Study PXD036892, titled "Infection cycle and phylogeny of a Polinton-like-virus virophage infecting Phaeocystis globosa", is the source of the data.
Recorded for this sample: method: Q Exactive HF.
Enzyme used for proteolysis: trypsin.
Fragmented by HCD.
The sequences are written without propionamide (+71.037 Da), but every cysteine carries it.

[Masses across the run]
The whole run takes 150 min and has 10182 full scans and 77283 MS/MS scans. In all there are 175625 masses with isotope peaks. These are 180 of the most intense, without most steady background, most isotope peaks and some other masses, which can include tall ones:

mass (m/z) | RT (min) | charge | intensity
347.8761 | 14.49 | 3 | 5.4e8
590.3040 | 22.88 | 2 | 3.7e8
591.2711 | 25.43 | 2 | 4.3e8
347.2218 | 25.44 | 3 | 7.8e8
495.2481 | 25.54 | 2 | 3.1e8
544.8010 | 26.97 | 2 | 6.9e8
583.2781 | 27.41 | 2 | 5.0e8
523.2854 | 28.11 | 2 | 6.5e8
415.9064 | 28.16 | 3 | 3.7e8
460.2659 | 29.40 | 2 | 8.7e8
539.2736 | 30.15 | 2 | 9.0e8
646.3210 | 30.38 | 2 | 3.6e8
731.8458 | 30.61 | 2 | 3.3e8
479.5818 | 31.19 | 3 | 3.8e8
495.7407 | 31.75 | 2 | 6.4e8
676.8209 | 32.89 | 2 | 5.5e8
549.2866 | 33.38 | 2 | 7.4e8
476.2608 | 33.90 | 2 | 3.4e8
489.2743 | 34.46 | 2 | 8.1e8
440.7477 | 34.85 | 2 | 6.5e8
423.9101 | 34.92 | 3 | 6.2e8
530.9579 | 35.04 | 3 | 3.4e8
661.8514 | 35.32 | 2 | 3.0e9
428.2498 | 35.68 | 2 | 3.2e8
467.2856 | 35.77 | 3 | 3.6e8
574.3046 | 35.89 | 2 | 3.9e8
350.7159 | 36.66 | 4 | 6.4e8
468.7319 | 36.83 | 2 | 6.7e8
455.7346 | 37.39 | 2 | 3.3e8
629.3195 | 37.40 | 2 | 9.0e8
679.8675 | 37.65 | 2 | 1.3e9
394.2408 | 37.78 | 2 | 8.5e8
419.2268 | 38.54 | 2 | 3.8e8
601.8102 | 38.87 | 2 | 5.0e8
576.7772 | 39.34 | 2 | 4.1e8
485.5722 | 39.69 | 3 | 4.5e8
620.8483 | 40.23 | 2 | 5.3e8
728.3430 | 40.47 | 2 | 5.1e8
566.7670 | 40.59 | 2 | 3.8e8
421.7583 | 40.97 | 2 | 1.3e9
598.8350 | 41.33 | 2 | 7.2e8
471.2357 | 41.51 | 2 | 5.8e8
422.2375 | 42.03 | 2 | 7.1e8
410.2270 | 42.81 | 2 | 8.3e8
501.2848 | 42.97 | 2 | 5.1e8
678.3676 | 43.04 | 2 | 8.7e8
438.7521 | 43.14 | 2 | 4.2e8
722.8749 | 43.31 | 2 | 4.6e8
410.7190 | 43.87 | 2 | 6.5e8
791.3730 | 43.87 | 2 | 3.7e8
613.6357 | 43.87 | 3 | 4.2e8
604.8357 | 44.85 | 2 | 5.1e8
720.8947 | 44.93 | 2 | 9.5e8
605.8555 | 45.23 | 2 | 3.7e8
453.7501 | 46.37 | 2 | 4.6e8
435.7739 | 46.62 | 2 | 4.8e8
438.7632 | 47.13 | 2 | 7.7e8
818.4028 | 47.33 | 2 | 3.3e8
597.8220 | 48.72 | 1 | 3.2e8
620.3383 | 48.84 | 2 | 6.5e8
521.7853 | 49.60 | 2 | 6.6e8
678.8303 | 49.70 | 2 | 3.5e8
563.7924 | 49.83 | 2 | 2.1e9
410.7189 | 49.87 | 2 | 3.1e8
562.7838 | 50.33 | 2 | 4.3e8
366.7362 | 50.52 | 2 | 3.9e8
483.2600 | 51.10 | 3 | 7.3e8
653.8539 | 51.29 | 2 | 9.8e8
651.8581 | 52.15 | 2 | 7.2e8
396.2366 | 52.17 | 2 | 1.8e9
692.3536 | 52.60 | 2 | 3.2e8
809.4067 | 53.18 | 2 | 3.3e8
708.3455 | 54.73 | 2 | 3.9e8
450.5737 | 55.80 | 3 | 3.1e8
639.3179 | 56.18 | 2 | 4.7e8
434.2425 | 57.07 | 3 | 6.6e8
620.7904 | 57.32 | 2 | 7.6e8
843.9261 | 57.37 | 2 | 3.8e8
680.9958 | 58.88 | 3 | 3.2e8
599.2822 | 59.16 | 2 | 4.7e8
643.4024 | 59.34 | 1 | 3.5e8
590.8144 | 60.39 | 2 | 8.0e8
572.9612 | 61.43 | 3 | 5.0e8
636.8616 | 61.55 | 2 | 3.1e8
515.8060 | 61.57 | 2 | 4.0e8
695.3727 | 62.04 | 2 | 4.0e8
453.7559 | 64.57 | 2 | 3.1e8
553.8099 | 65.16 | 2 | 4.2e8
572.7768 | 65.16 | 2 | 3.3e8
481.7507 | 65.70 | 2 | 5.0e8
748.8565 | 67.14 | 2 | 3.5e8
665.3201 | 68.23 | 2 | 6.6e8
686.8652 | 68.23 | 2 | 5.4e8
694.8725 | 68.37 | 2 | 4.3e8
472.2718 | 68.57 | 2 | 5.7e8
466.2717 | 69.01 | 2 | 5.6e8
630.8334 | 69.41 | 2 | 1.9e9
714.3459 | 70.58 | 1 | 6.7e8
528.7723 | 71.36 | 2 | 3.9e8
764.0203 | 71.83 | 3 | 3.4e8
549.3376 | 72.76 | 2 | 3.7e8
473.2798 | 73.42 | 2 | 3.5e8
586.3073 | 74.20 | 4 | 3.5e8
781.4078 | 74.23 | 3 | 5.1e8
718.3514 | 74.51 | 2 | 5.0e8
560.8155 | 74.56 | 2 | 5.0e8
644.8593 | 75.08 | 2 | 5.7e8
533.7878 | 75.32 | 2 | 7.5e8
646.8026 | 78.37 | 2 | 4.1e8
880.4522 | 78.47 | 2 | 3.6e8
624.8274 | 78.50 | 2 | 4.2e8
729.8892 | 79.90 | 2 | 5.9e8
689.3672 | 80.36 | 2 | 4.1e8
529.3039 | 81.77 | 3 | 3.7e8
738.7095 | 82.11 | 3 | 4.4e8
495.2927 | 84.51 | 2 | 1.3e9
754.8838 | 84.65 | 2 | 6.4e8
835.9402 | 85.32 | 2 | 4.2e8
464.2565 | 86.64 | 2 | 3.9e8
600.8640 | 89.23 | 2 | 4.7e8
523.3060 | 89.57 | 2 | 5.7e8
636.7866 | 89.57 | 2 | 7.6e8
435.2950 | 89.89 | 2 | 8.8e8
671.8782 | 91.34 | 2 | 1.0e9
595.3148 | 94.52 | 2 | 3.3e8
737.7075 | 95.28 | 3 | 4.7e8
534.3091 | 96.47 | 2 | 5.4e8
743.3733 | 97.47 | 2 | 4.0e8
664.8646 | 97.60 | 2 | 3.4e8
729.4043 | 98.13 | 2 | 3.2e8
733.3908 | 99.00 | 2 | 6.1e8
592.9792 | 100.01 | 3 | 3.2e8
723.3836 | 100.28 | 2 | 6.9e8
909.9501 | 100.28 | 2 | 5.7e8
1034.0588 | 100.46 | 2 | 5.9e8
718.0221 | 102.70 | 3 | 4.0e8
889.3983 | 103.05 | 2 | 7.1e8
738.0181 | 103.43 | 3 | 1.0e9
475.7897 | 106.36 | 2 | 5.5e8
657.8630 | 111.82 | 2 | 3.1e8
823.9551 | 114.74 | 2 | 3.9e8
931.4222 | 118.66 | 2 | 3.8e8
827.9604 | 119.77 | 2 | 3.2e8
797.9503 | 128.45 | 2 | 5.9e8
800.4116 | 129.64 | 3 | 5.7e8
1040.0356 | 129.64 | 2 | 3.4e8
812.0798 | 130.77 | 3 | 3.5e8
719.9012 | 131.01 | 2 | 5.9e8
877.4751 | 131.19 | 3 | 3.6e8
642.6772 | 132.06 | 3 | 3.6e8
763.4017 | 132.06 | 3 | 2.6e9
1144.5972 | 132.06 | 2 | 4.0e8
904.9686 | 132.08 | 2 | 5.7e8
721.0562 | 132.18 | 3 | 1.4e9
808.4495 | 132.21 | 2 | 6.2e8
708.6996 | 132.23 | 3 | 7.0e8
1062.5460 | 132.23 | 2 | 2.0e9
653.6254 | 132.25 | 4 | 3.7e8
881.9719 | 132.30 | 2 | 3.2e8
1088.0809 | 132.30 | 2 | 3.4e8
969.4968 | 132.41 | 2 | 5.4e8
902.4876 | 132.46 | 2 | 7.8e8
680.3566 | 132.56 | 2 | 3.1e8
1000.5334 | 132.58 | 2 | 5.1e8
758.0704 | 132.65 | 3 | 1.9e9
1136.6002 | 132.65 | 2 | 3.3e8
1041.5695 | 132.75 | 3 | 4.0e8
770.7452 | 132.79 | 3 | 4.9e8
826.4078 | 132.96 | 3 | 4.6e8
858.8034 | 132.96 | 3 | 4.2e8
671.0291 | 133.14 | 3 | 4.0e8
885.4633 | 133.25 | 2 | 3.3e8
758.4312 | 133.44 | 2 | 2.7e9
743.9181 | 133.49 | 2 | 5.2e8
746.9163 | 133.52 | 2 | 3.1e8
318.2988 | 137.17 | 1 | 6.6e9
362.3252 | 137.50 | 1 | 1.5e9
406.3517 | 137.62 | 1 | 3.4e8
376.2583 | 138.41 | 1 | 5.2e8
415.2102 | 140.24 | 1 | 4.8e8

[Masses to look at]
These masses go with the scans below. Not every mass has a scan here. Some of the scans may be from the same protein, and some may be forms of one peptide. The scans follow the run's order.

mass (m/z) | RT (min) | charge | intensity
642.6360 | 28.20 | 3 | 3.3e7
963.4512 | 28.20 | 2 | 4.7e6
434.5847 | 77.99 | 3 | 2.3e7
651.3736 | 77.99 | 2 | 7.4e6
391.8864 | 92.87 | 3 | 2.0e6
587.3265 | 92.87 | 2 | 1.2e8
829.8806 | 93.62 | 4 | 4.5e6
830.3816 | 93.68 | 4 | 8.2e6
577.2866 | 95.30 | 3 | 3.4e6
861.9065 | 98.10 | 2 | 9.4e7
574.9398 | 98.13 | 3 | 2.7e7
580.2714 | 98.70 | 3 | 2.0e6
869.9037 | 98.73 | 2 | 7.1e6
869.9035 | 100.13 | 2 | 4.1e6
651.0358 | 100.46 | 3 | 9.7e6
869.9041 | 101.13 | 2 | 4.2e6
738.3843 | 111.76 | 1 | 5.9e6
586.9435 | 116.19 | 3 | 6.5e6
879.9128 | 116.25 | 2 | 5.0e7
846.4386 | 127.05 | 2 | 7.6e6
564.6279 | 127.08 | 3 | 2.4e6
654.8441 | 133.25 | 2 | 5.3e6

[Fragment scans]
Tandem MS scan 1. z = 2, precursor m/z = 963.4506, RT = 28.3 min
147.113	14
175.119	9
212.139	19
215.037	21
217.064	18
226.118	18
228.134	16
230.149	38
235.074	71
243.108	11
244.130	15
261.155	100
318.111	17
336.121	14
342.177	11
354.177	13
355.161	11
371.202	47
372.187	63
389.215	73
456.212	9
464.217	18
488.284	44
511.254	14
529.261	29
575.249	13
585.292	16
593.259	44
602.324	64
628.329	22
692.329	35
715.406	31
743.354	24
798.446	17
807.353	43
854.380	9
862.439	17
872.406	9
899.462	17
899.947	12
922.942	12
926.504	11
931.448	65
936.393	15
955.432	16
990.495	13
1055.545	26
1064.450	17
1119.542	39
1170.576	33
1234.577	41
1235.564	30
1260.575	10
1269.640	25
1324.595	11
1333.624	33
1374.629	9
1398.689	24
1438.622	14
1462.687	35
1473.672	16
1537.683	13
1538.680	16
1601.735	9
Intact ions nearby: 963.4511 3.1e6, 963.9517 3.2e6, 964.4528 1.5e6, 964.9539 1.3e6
Fragment ions:
147.11 → y1
212.14 → int. TK-H2O
217.06 → b2-H2O
228.13 → int. LN
230.15 → int. TK
235.07 → b2
243.11 → int. QN
244.13 → y2-NH3
261.16 → y2
318.11 → b3-H2O
336.12 → b3
342.18 → int. NVQ
371.20 → y3-H2O
372.19 → y3-NH3
389.22 → y3
464.22 → b4
488.28 → y4
529.26 → b5-CH4SO
575.25 → b5-H2O
585.29 → y5-NH3
593.26 → b5
602.32 → y5
628.33 → b6-CH4SO
692.33 → b6
715.41 → y6
743.35 → b7-CH4SO
798.45 → y7-CH4SO
807.35 → b7
862.44 → y7
926.50 → y8-CH4SO
931.45 → precursor-CH4SO^2
936.39 → b8
990.50 → y8
1055.55 → y9-CH4SO
1064.45 → b9
1119.54 → y9
1170.58 → y10-CH4SO
1234.58 → y10
1260.58 → b11-CH4SO
1269.64 → y11-CH4SO
1324.60 → b11
1333.62 → y11
1398.69 → y12-CH4SO
1438.62 → b12
1462.69 → y12
1537.68 → b13
1538.68 → b13 M+1
1601.74 → b14-CH4SO
Top candidate: M[+15.9949]STKEVDEQM[+15.9949]LNVQNK (98%)

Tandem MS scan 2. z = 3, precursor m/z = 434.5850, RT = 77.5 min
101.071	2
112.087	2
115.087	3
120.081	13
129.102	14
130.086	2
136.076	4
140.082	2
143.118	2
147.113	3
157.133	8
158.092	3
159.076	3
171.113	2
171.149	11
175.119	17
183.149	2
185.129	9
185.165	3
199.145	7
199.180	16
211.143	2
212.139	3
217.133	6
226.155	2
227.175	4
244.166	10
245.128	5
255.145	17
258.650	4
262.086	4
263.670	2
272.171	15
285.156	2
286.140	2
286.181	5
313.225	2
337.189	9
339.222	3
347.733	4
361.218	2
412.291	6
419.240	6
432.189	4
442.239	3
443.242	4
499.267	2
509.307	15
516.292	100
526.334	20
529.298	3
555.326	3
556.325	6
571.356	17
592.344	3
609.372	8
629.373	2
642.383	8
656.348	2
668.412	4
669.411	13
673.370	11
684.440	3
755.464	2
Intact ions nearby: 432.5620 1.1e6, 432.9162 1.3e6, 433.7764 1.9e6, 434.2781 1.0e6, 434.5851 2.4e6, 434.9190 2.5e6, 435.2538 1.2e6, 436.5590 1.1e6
Fragment ions:
112.09 → imm R-NH3
120.08 → imm F
143.12 → int. AV-CO
157.13 → int. LA-CO
158.09 → y1-NH3
171.11 → int. AV
175.12 → y1
183.15 → int. IP-CO
185.13 → int. LA
211.14 → int. IP
217.13 → int. PF-CO
245.13 → int. PF
255.15 → y2-NH3
258.65 → y4^2
262.09 → int. NM[+15.9949]
263.67 → b5^2
272.17 → y2
285.16 → int. AVN
313.23 → b3
337.19 → b6^2
412.29 → b4
419.24 → y3
432.19 → int. AVNM[+15.9949]
499.27 → y4-NH3
509.31 → b5-NH3
516.29 → y4
526.33 → b5
609.37 → b6-CH4SO
629.37 → y5
656.35 → b6-NH3
673.37 → b6
Top candidate: KLAVNM[+15.9949]IPFPR (99%)

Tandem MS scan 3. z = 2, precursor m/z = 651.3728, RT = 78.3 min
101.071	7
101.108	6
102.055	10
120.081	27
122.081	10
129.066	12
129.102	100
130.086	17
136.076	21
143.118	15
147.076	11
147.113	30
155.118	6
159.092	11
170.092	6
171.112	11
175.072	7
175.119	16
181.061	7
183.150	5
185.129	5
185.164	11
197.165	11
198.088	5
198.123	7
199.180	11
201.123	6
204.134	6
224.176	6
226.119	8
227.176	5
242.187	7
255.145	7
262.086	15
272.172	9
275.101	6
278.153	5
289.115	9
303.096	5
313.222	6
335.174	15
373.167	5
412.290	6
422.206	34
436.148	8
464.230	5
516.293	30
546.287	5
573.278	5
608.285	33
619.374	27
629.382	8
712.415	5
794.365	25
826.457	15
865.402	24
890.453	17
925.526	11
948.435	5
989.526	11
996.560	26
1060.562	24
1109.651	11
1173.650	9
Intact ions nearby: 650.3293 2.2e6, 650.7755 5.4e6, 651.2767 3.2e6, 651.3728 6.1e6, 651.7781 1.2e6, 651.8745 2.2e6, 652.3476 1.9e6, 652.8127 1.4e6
The same neutral mass as scan 2, at another charge. The peaks in common include that scan's b3, b4, y1, y2, y4 and y5.
Fragment ions:
101.11 → a1
120.08 → imm F
175.12 → y1
224.18 → b2-H2O
242.19 → b2
255.15 → y2-NH3
272.17 → y2
313.22 → b3
412.29 → b4
516.29 → y4
619.37 → precursor-CH4SO^2
629.38 → y5
712.42 → y6-CH4SO
826.46 → y7-CH4SO
890.45 → y7
925.53 → y8-CH4SO
989.53 → y8
996.56 → y9-CH4SO
1060.56 → y9
1109.65 → y10-CH4SO
1173.65 → y10
Top candidate: KLAVNM[+15.9949]IPFPR (99%)

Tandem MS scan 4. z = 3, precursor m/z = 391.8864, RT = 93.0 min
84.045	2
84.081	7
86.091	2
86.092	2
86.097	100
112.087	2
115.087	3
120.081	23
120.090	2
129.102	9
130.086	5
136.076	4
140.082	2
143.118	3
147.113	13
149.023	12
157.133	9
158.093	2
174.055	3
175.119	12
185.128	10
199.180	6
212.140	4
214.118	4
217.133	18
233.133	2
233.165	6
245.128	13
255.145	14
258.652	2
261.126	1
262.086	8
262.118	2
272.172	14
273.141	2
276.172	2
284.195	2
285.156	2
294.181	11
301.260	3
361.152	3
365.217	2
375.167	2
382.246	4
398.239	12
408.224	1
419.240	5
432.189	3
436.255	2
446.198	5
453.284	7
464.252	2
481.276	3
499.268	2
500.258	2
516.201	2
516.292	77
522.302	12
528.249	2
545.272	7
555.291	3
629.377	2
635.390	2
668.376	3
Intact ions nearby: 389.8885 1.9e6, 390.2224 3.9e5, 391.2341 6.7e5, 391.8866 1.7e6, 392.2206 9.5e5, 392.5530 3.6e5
Against scan 3, this peptide measures about 128.09 Da lighter. The peaks in common include that scan's y1, y2, y4 and y5. Shifted by that mass: scan 3's b3 to 185.13 (b2 here), b4 to 284.20 (b3 here).
Fragment ions:
86.10 → imm L/I
112.09 → imm R-NH3
120.08 → imm F
157.13 → a2
158.09 → y1-NH3
175.12 → y1
185.13 → b2
214.12 → int. VN
217.13 → int. PF-CO
233.13 → int. M[+15.9949]I-CO
245.13 → int. PF
255.15 → y2-NH3
258.65 → y4^2
261.13 → int. M[+15.9949]I
262.09 → int. NM[+15.9949]
272.17 → y2
284.20 → b3
285.16 → int. AVN
361.15 → int. VNM[+15.9949]
375.17 → int. NM[+15.9949]I
398.24 → b4
419.24 → y3
432.19 → int. AVNM[+15.9949]
481.28 → b5-CH4SO
499.27 → y4-NH3
516.29 → y4
528.25 → b5-NH3
545.27 → b5
629.38 → y5
Top candidate: LAVNM[+15.9949]IPFPR (99%)

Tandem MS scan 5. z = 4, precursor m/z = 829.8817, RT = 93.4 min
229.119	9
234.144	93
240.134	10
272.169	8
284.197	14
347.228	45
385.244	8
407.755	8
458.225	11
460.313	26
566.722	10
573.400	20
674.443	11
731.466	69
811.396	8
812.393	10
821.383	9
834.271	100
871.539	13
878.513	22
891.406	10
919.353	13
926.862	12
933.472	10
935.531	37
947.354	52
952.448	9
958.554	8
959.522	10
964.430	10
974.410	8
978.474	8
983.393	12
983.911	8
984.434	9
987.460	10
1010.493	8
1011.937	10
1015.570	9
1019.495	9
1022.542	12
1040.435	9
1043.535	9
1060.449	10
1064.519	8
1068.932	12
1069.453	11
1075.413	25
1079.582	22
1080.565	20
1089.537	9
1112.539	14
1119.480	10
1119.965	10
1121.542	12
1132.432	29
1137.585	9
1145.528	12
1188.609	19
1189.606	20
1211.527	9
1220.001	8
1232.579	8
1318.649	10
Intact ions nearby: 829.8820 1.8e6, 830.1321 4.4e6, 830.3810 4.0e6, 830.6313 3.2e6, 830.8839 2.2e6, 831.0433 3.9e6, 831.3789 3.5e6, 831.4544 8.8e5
Fragment ions:
234.14 → y2
347.23 → y3
385.24 → int. GTLL
460.31 → y4
573.40 → y5
674.44 → y6
731.47 → y7
878.51 → y8
926.86 → b16^2
935.53 → y9
952.45 → y20-NH3^2
958.55 → y10-CH4SO
974.41 → b17-H2O^2
983.39 → b17^2
1011.94 → b18^2
1022.54 → y10
1040.44 → b19^2
1060.45 → b20-NH3^2
1068.93 → b20^2
1079.58 → y11
1119.48 → b21^2
1220.00 → b24^2
Top candidate: EAEGCDCLQGFTMTHSLGGGTGSGM[+15.9949]GTLLISK (90%)

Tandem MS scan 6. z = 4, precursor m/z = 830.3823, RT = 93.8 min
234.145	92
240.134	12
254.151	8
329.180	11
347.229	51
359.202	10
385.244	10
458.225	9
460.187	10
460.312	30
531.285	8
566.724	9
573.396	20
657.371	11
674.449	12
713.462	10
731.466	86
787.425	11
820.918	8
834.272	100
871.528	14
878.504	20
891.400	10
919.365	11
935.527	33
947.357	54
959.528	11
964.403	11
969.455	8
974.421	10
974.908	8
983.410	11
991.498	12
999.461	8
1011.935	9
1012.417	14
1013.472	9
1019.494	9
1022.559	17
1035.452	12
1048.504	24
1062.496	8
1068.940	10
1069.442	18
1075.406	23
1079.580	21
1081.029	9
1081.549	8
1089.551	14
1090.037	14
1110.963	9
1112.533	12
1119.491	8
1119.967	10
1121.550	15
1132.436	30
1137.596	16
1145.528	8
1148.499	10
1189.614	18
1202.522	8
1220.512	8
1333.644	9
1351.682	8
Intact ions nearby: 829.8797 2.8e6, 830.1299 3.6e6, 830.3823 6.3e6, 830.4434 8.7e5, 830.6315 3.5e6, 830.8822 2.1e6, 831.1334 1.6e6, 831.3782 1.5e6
Fragment ions:
234.15 → y2
347.23 → y3
385.24 → int. GTLL
460.31 → y4
531.29 → y11-H2O^2
573.40 → y5
674.45 → y6
713.46 → y7-H2O
731.47 → y7
871.53 → y9-CH4SO
878.50 → y8
935.53 → y9
974.42 → b17-H2O^2
974.91 → b17-NH3^2
983.41 → b17^2
1011.94 → b18^2
1022.56 → y10
1068.94 → b20^2
1069.44 → b20^2 M+1
1079.58 → y11
1110.96 → b21-NH3^2
1351.68 → y15
Top candidate: EAEGCDCLQGFTMTHSLGGGTGSGM[+15.9949]GTLLISK isolated at M+2 (90%)

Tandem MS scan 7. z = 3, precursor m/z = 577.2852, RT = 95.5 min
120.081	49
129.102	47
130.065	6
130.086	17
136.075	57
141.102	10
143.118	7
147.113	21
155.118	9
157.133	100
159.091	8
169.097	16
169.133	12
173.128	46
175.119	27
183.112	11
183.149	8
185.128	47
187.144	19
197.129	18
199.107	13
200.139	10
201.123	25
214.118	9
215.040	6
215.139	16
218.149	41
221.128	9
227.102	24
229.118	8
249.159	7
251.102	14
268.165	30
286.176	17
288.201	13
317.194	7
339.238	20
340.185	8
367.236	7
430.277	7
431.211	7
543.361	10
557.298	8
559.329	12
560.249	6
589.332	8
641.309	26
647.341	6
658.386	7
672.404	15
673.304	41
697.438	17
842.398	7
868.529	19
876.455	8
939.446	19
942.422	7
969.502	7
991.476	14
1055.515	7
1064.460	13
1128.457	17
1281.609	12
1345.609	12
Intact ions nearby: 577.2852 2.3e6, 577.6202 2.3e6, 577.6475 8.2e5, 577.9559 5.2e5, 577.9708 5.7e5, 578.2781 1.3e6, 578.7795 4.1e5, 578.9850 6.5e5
Fragment ions:
120.08 → imm F
129.10 → y1-H2O
130.09 → y1-NH3
147.11 → y1
157.13 → a2
185.13 → b2
200.14 → y2-H2O
201.12 → y2-NH3
218.15 → y2
268.17 → b3-H2O
286.18 → b3
340.19 → int. PEL
367.24 → b4-H2O
641.31 → y11-CH4SO^2
673.30 → y11^2
942.42 → y8-CH4SO
1055.52 → y9-CH4SO
1281.61 → y11-CH4SO
1345.61 → y11
Top candidate: ALTVPELTQQM[+15.9949]FDAK plus a sodium ion in place of a proton (+21.982 Da), site not determined (40%)

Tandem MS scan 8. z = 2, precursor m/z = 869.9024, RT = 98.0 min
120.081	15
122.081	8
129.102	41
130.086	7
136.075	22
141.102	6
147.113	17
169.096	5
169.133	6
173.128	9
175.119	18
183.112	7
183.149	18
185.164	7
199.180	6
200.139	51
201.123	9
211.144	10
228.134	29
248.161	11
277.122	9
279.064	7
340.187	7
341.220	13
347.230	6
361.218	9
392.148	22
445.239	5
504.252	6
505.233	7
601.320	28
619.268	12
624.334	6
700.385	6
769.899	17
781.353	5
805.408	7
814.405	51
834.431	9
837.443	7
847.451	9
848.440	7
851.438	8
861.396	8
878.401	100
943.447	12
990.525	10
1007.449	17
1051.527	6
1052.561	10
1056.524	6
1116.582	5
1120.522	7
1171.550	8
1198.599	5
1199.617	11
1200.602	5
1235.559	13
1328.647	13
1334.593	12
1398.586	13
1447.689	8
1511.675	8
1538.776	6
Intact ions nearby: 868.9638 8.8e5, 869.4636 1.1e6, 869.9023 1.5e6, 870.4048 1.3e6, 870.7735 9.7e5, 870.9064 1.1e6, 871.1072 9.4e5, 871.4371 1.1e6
Fragment ions:
175.12 → y1
200.14 → a2
228.13 → b2
340.19 → int. LEP
341.22 → b3
361.22 → y3
392.15 → int. LM[+31.9898]D
504.25 → b4
505.23 → int. ILM[+31.9898]D
619.27 → b5
781.35 → y7
814.41 → y8-CH4SO
861.40 → b7
878.40 → y8
943.45 → y9-CH4SO
1007.45 → y9
1120.52 → y10
1235.56 → y11
1334.59 → y12-CH4SO
1398.59 → y12
1511.68 → y13
Top candidate: NILM[+31.9898]DLEPGTM[+15.9949]DSVR (80%); else NILM[+31.9898]DLEP[+15.9949]GTMDSVR (10%)

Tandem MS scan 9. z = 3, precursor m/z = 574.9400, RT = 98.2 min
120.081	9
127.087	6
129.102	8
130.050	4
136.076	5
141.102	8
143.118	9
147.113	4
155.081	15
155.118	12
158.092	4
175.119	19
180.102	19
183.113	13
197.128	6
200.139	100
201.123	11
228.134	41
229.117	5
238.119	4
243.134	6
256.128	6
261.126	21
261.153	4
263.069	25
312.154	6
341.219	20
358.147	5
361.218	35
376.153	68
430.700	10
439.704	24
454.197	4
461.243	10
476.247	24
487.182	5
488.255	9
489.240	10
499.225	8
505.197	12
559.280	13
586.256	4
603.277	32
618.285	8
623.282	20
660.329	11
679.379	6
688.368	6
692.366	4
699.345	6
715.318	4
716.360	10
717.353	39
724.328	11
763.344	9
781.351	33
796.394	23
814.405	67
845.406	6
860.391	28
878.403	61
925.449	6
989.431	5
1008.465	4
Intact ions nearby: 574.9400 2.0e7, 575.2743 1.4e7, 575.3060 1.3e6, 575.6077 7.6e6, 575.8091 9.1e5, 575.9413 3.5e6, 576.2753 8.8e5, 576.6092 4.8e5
Fragment ions:
127.09 → int. PG-CO
155.08 → int. PG
158.09 → y1-NH3
175.12 → y1
200.14 → a2
201.12 → int. DL-CO
228.13 → b2
229.12 → int. DL
238.12 → int. PGT-H2O
243.13 → int. LE
256.13 → int. PGT
261.13 → int. LM[+15.9949]
263.07 → int. M[+15.9949]D
341.22 → b3
361.22 → y3
376.15 → int. LM[+15.9949]D
430.70 → y8-H2O^2
439.70 → y8^2
476.25 → y4
488.26 → b4
489.24 → int. ILM[+15.9949]D
505.20 → int. M[+15.9949]DLE
559.28 → y5-CH4SO
586.26 → b5-NH3
603.28 → b5
618.29 → y11^2
623.28 → y5
660.33 → y6-CH4SO
688.37 → a6
716.36 → b6
717.35 → y7-CH4SO
724.33 → y6
763.34 → y7-H2O
781.35 → y7
814.41 → y8-CH4SO
845.41 → b7
860.39 → y8-H2O
878.40 → y8
989.43 → y9-H2O
Top candidate: NILM[+15.9949]DLEPGTM[+15.9949]DSVR (99%)

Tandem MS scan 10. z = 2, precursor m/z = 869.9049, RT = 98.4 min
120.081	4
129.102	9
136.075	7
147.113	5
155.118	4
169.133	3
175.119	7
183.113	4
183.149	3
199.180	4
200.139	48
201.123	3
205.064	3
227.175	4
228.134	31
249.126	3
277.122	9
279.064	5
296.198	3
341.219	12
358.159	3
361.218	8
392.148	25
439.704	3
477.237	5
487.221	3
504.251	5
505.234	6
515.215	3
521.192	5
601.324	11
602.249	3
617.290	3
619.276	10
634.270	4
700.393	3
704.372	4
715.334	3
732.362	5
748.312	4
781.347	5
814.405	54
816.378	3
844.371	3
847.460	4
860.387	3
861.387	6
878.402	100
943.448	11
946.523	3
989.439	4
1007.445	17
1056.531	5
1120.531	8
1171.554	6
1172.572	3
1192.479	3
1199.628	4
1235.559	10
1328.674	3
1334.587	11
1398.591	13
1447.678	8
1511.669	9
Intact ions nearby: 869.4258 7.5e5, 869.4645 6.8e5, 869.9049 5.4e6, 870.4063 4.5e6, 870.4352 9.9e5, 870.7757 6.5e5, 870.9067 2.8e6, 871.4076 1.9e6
Compared with scan 9, this peptide measures about 16.00 Da heavier. Recurring here: that scan's b2, b3, y1, y3, y7, y8 and y8^2. Moved by the same mass: that scan's b4 to 504.25, b5 to 619.28, b6 to 732.36.
Fragment ions:
175.12 → y1
199.18 → int. IL-CO
200.14 → a2
227.18 → int. IL
228.13 → b2
249.13 → int. LM[+31.9898]-CO
277.12 → int. LM[+31.9898]
279.06 → int. M[+31.9898]D
341.22 → b3
358.16 → int. DLE
361.22 → y3
392.15 → int. LM[+31.9898]D
439.70 → y8^2
487.22 → b4-NH3
504.25 → b4
505.23 → int. ILM[+31.9898]D
521.19 → int. M[+31.9898]DLE
602.25 → b5-NH3
619.28 → b5
715.33 → b6-NH3
732.36 → b6
781.35 → y7
814.41 → y8-CH4SO
844.37 → b7-NH3
860.39 → y8-H2O
878.40 → y8
943.45 → y9-CH4SO
989.44 → y9-H2O
1007.45 → y9
1056.53 → y10-CH4SO
1120.53 → y10
1171.55 → y11-CH4SO
1235.56 → y11
1334.59 → y12-CH4SO
1398.59 → y12
1447.68 → y13-CH4SO
1511.67 → y13
Top candidate: NILM[+31.9898]DLEPGTM[+15.9949]DSVR (85%)

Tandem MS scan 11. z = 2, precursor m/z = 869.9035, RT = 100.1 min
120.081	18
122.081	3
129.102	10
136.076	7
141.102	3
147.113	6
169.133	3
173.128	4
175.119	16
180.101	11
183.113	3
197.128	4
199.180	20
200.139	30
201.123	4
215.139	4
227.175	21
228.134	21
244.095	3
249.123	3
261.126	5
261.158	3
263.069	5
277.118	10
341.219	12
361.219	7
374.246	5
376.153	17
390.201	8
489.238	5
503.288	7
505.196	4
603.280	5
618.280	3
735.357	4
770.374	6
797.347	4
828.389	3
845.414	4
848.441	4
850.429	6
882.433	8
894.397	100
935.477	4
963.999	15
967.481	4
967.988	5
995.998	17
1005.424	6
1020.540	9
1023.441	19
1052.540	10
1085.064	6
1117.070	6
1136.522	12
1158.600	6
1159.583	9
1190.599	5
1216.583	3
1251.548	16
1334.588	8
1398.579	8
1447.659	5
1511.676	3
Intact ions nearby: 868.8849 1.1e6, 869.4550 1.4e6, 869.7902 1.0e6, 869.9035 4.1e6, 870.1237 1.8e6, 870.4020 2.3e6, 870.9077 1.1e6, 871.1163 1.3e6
The same precursor as scan 10, but 2 min later. A modification may sit on another residue here, which would move the fragments between the two sites. Shared peaks include scan 10's b2, b3, y1, y3, y12 and y13.
Fragment ions:
175.12 → y1
199.18 → int. IL-CO
200.14 → a2
227.18 → int. IL
228.13 → b2
261.13 → int. LM[+15.9949]
263.07 → int. M[+15.9949]D
341.22 → b3
361.22 → y3
376.15 → int. LM[+15.9949]D
489.24 → int. ILM[+15.9949]D
505.20 → int. M[+15.9949]DLE
603.28 → b5
797.35 → y7
828.39 → b7-NH3
845.41 → b7
894.40 → y8
935.48 → b9-CH4SO
1005.42 → y9-H2O
1023.44 → y9
1136.52 → y10
1251.55 → y11
1334.59 → y12-CH4SO
1398.58 → y12
1511.68 → y13
Top candidate: NILM[+15.9949]DLEPGTM[+31.9898]DSVR (85%)

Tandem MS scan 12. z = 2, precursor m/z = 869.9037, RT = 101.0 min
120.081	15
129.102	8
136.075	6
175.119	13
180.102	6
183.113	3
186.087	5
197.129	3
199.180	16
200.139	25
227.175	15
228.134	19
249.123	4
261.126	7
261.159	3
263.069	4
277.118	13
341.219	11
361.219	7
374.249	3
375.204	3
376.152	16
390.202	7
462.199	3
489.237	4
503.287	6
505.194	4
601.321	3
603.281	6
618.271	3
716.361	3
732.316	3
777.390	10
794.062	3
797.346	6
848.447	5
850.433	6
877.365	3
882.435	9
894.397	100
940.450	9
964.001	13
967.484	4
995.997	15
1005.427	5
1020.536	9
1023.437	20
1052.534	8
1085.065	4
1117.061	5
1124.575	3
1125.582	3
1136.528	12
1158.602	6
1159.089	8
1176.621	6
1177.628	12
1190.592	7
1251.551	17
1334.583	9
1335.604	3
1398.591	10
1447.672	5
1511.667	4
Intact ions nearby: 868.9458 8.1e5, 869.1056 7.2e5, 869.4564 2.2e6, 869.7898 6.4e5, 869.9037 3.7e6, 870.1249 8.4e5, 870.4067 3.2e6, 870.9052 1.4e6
The same precursor as scan 11. Recurring here: scan 11's y3, y7, y8, y9, y10, y11, y12 and y13.
Fragment ions:
175.12 → y1
199.18 → int. IL-CO
200.14 → a2
227.18 → int. IL
228.13 → b2
261.13 → int. LM[+15.9949]
263.07 → int. M[+15.9949]D
341.22 → b3
361.22 → y3
376.15 → int. LM[+15.9949]D
489.24 → int. ILM[+15.9949]D
505.19 → int. M[+15.9949]DLE
603.28 → b5
716.36 → b6
797.35 → y7
877.37 → y8-NH3
894.40 → y8
1005.43 → y9-H2O
1023.44 → y9
1136.53 → y10
1251.55 → y11
1334.58 → y12-CH4SO
1398.59 → y12
1447.67 → y13-CH4SO
1511.67 → y13
Top candidate: NILM[+15.9949]DLEPGTM[+31.9898]DSVR (85%)

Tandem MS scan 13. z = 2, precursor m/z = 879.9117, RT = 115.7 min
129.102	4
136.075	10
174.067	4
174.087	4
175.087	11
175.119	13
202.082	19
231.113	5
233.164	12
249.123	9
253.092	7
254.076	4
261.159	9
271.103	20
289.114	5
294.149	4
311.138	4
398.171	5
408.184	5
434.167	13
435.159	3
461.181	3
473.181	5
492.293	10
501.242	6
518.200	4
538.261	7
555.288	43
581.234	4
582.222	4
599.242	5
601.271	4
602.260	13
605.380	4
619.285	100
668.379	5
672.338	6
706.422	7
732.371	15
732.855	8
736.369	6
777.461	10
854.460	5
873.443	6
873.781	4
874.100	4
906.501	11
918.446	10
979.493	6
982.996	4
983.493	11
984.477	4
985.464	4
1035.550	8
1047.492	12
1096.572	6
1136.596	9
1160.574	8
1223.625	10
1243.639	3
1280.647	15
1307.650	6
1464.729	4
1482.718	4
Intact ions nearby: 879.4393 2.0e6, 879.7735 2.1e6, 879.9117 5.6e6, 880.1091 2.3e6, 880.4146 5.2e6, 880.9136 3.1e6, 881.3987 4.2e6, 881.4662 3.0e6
Fragment ions:
129.10 → y1-H2O
136.08 → imm Y
174.09 → a2
202.08 → b2
233.16 → int. FI-CO
261.16 → int. FI
271.10 → b3-H2O
289.11 → b3
294.15 → y2
311.14 → int. YF
398.17 → int. SYF
408.18 → y3
434.17 → b4-H2O
473.18 → int. PNNM[+15.9949]
555.29 → y5-CH4SO
581.23 → b5-H2O
582.22 → b5-NH3
599.24 → b5
602.26 → y5-NH3
619.29 → y5
732.37 → y6
918.45 → y7
983.49 → y8-CH4SO
1047.49 → y8
1096.57 → y9-CH4SO
1160.57 → y9
1243.64 → y10-CH4SO
1307.65 → y10
Top candidate: NSSYFIEWIPNNM[+15.9949]K (99%)

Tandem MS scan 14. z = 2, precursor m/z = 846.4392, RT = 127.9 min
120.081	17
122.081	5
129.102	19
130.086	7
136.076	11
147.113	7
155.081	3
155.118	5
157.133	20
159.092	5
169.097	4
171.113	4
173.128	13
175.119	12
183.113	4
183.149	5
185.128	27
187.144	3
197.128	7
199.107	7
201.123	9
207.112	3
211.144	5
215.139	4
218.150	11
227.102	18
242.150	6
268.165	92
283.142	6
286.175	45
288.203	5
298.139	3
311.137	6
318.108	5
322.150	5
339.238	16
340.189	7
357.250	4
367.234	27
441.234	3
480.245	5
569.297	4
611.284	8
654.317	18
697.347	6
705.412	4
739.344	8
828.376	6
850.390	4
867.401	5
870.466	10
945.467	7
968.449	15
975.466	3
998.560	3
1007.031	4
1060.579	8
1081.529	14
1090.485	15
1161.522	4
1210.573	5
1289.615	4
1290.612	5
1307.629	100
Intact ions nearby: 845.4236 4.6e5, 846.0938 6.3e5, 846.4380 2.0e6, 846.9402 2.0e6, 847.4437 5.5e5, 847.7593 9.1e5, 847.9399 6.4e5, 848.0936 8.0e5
Fragment ions:
120.08 → imm F
129.10 → y1-H2O
130.09 → y1-NH3
147.11 → y1
157.13 → a2
185.13 → b2
187.14 → int. LT-CO
197.13 → int. VP
199.11 → int. PE-CO
201.12 → y2-NH3
215.14 → int. LT
218.15 → y2
227.10 → int. PE
268.17 → b3-H2O
286.18 → b3
340.19 → int. PEL
367.23 → b4-H2O
441.23 → int. PELT
480.25 → y4
611.28 → y5
654.32 → y11^2
697.35 → int. PELTQQ
739.34 → y6
867.40 → y7
968.45 → y8
1081.53 → y9
1210.57 → y10
1289.62 → y11-H2O
1290.61 → y11-NH3
1307.63 → y11
Top candidate: ALTVPELTQQMFDAK (99%)

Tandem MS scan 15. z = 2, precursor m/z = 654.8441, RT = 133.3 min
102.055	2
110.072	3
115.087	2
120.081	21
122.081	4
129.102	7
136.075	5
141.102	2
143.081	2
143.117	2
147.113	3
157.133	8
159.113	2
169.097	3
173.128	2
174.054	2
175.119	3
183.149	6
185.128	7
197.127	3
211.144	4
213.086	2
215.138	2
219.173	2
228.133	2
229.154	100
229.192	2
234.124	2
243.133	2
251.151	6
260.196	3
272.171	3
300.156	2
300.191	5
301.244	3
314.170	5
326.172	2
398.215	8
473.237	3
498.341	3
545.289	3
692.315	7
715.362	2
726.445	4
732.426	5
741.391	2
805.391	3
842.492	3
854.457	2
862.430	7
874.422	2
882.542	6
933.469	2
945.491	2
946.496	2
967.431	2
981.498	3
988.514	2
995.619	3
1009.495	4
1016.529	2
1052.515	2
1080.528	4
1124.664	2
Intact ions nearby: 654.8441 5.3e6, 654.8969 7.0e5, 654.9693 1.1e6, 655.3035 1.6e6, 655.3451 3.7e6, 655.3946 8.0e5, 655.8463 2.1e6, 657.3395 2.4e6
Fragment ions:
110.07 → imm H
120.08 → imm F
141.10 → int. AP-CO
169.10 → int. AP
211.14 → y2-H2O
229.15 → y2
251.15 → b2
300.19 → y3
398.22 → b3
545.29 → b4
692.32 → b5
805.39 → b6
862.43 → b7
945.49 → b8-CH4SO
981.50 → a8
1009.50 → b8
1016.53 → b9-CH4SO
1080.53 → b9
Top candidate: LHFFM[+15.9949]IGFAPL (99%)

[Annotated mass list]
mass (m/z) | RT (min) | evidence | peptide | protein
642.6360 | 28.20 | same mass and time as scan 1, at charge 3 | M[+15.9949]STKEVDEQM[+15.9949]LNVQNK | Tubulin beta chain (A0A7S0E3J5)
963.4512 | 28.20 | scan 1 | M[+15.9949]STKEVDEQM[+15.9949]LNVQNK | Tubulin beta chain (A0A7S0E3J5)
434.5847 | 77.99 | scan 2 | KLAVNM[+15.9949]IPFPR | Tubulin beta chain (A0A7S0E3J5)
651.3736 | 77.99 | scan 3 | KLAVNM[+15.9949]IPFPR | Tubulin beta chain (A0A7S0E3J5)
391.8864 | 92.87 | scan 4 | LAVNM[+15.9949]IPFPR | Tubulin beta chain (A0A7S0E3J5)
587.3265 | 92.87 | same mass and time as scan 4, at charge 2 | LAVNM[+15.9949]IPFPR | Tubulin beta chain (A0A7S0E3J5)
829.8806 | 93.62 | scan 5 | EAEGCDCLQGFTMTHSLGGGTGSGM[+15.9949]GTLLISK | Tubulin beta chain (A0A7S0E3J5)
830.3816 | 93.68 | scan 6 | EAEGCDCLQGFTMTHSLGGGTGSGM[+15.9949]GTLLISK isolated at M+2 | Tubulin beta chain (A0A7S0E3J5)
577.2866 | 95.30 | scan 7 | ALTVPELTQQM[+15.9949]FDAK with a sodium ion in place of a proton (+21.982 Da); the site is not settled (only a guess) | Tubulin beta chain (A0A7S0E3J5), if the peptide is right
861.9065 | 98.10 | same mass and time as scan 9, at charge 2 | NILM[+15.9949]DLEPGTM[+15.9949]DSVR | Tubulin beta chain (A0A7S0E3J5)
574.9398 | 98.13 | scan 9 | NILM[+15.9949]DLEPGTM[+15.9949]DSVR | Tubulin beta chain (A0A7S0E3J5)
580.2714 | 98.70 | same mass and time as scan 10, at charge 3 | NILM[+31.9898]DLEPGTM[+15.9949]DSVR | Tubulin beta chain (A0A7S0E3J5)
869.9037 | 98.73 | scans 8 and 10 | NILM[+31.9898]DLEPGTM[+15.9949]DSVR | Tubulin beta chain (A0A7S0E3J5)
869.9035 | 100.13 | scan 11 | NILM[+15.9949]DLEPGTM[+31.9898]DSVR | Tubulin beta chain (A0A7S0E3J5)
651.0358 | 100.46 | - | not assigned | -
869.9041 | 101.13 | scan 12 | NILM[+15.9949]DLEPGTM[+31.9898]DSVR | Tubulin beta chain (A0A7S0E3J5)
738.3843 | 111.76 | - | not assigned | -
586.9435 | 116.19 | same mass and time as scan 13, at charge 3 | NSSYFIEWIPNNM[+15.9949]K | Tubulin beta chain (A0A7S0E3J5)
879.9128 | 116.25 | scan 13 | NSSYFIEWIPNNM[+15.9949]K | Tubulin beta chain (A0A7S0E3J5)
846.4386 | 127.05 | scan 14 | ALTVPELTQQMFDAK | Tubulin beta chain (A0A7S0E3J5)
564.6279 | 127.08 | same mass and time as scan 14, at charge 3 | ALTVPELTQQMFDAK | Tubulin beta chain (A0A7S0E3J5)
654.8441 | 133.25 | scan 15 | LHFFM[+15.9949]IGFAPL | Tubulin beta chain (A0A7S0E3J5)

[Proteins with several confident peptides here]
- Scans 1, 2, 3, 4, 5, 6, 8, 9, 10, 11, 12, 13, 14 and 15: 8 peptides of Tubulin beta chain (PANT1444_LOCUS3371, A0A7S0E3J5, Phaeocystis antarctica). These scans cover residues 63-77, 123-154, 252-273, 283-297 and 321-350 of its 444 residues. Scan 7 may belong here too.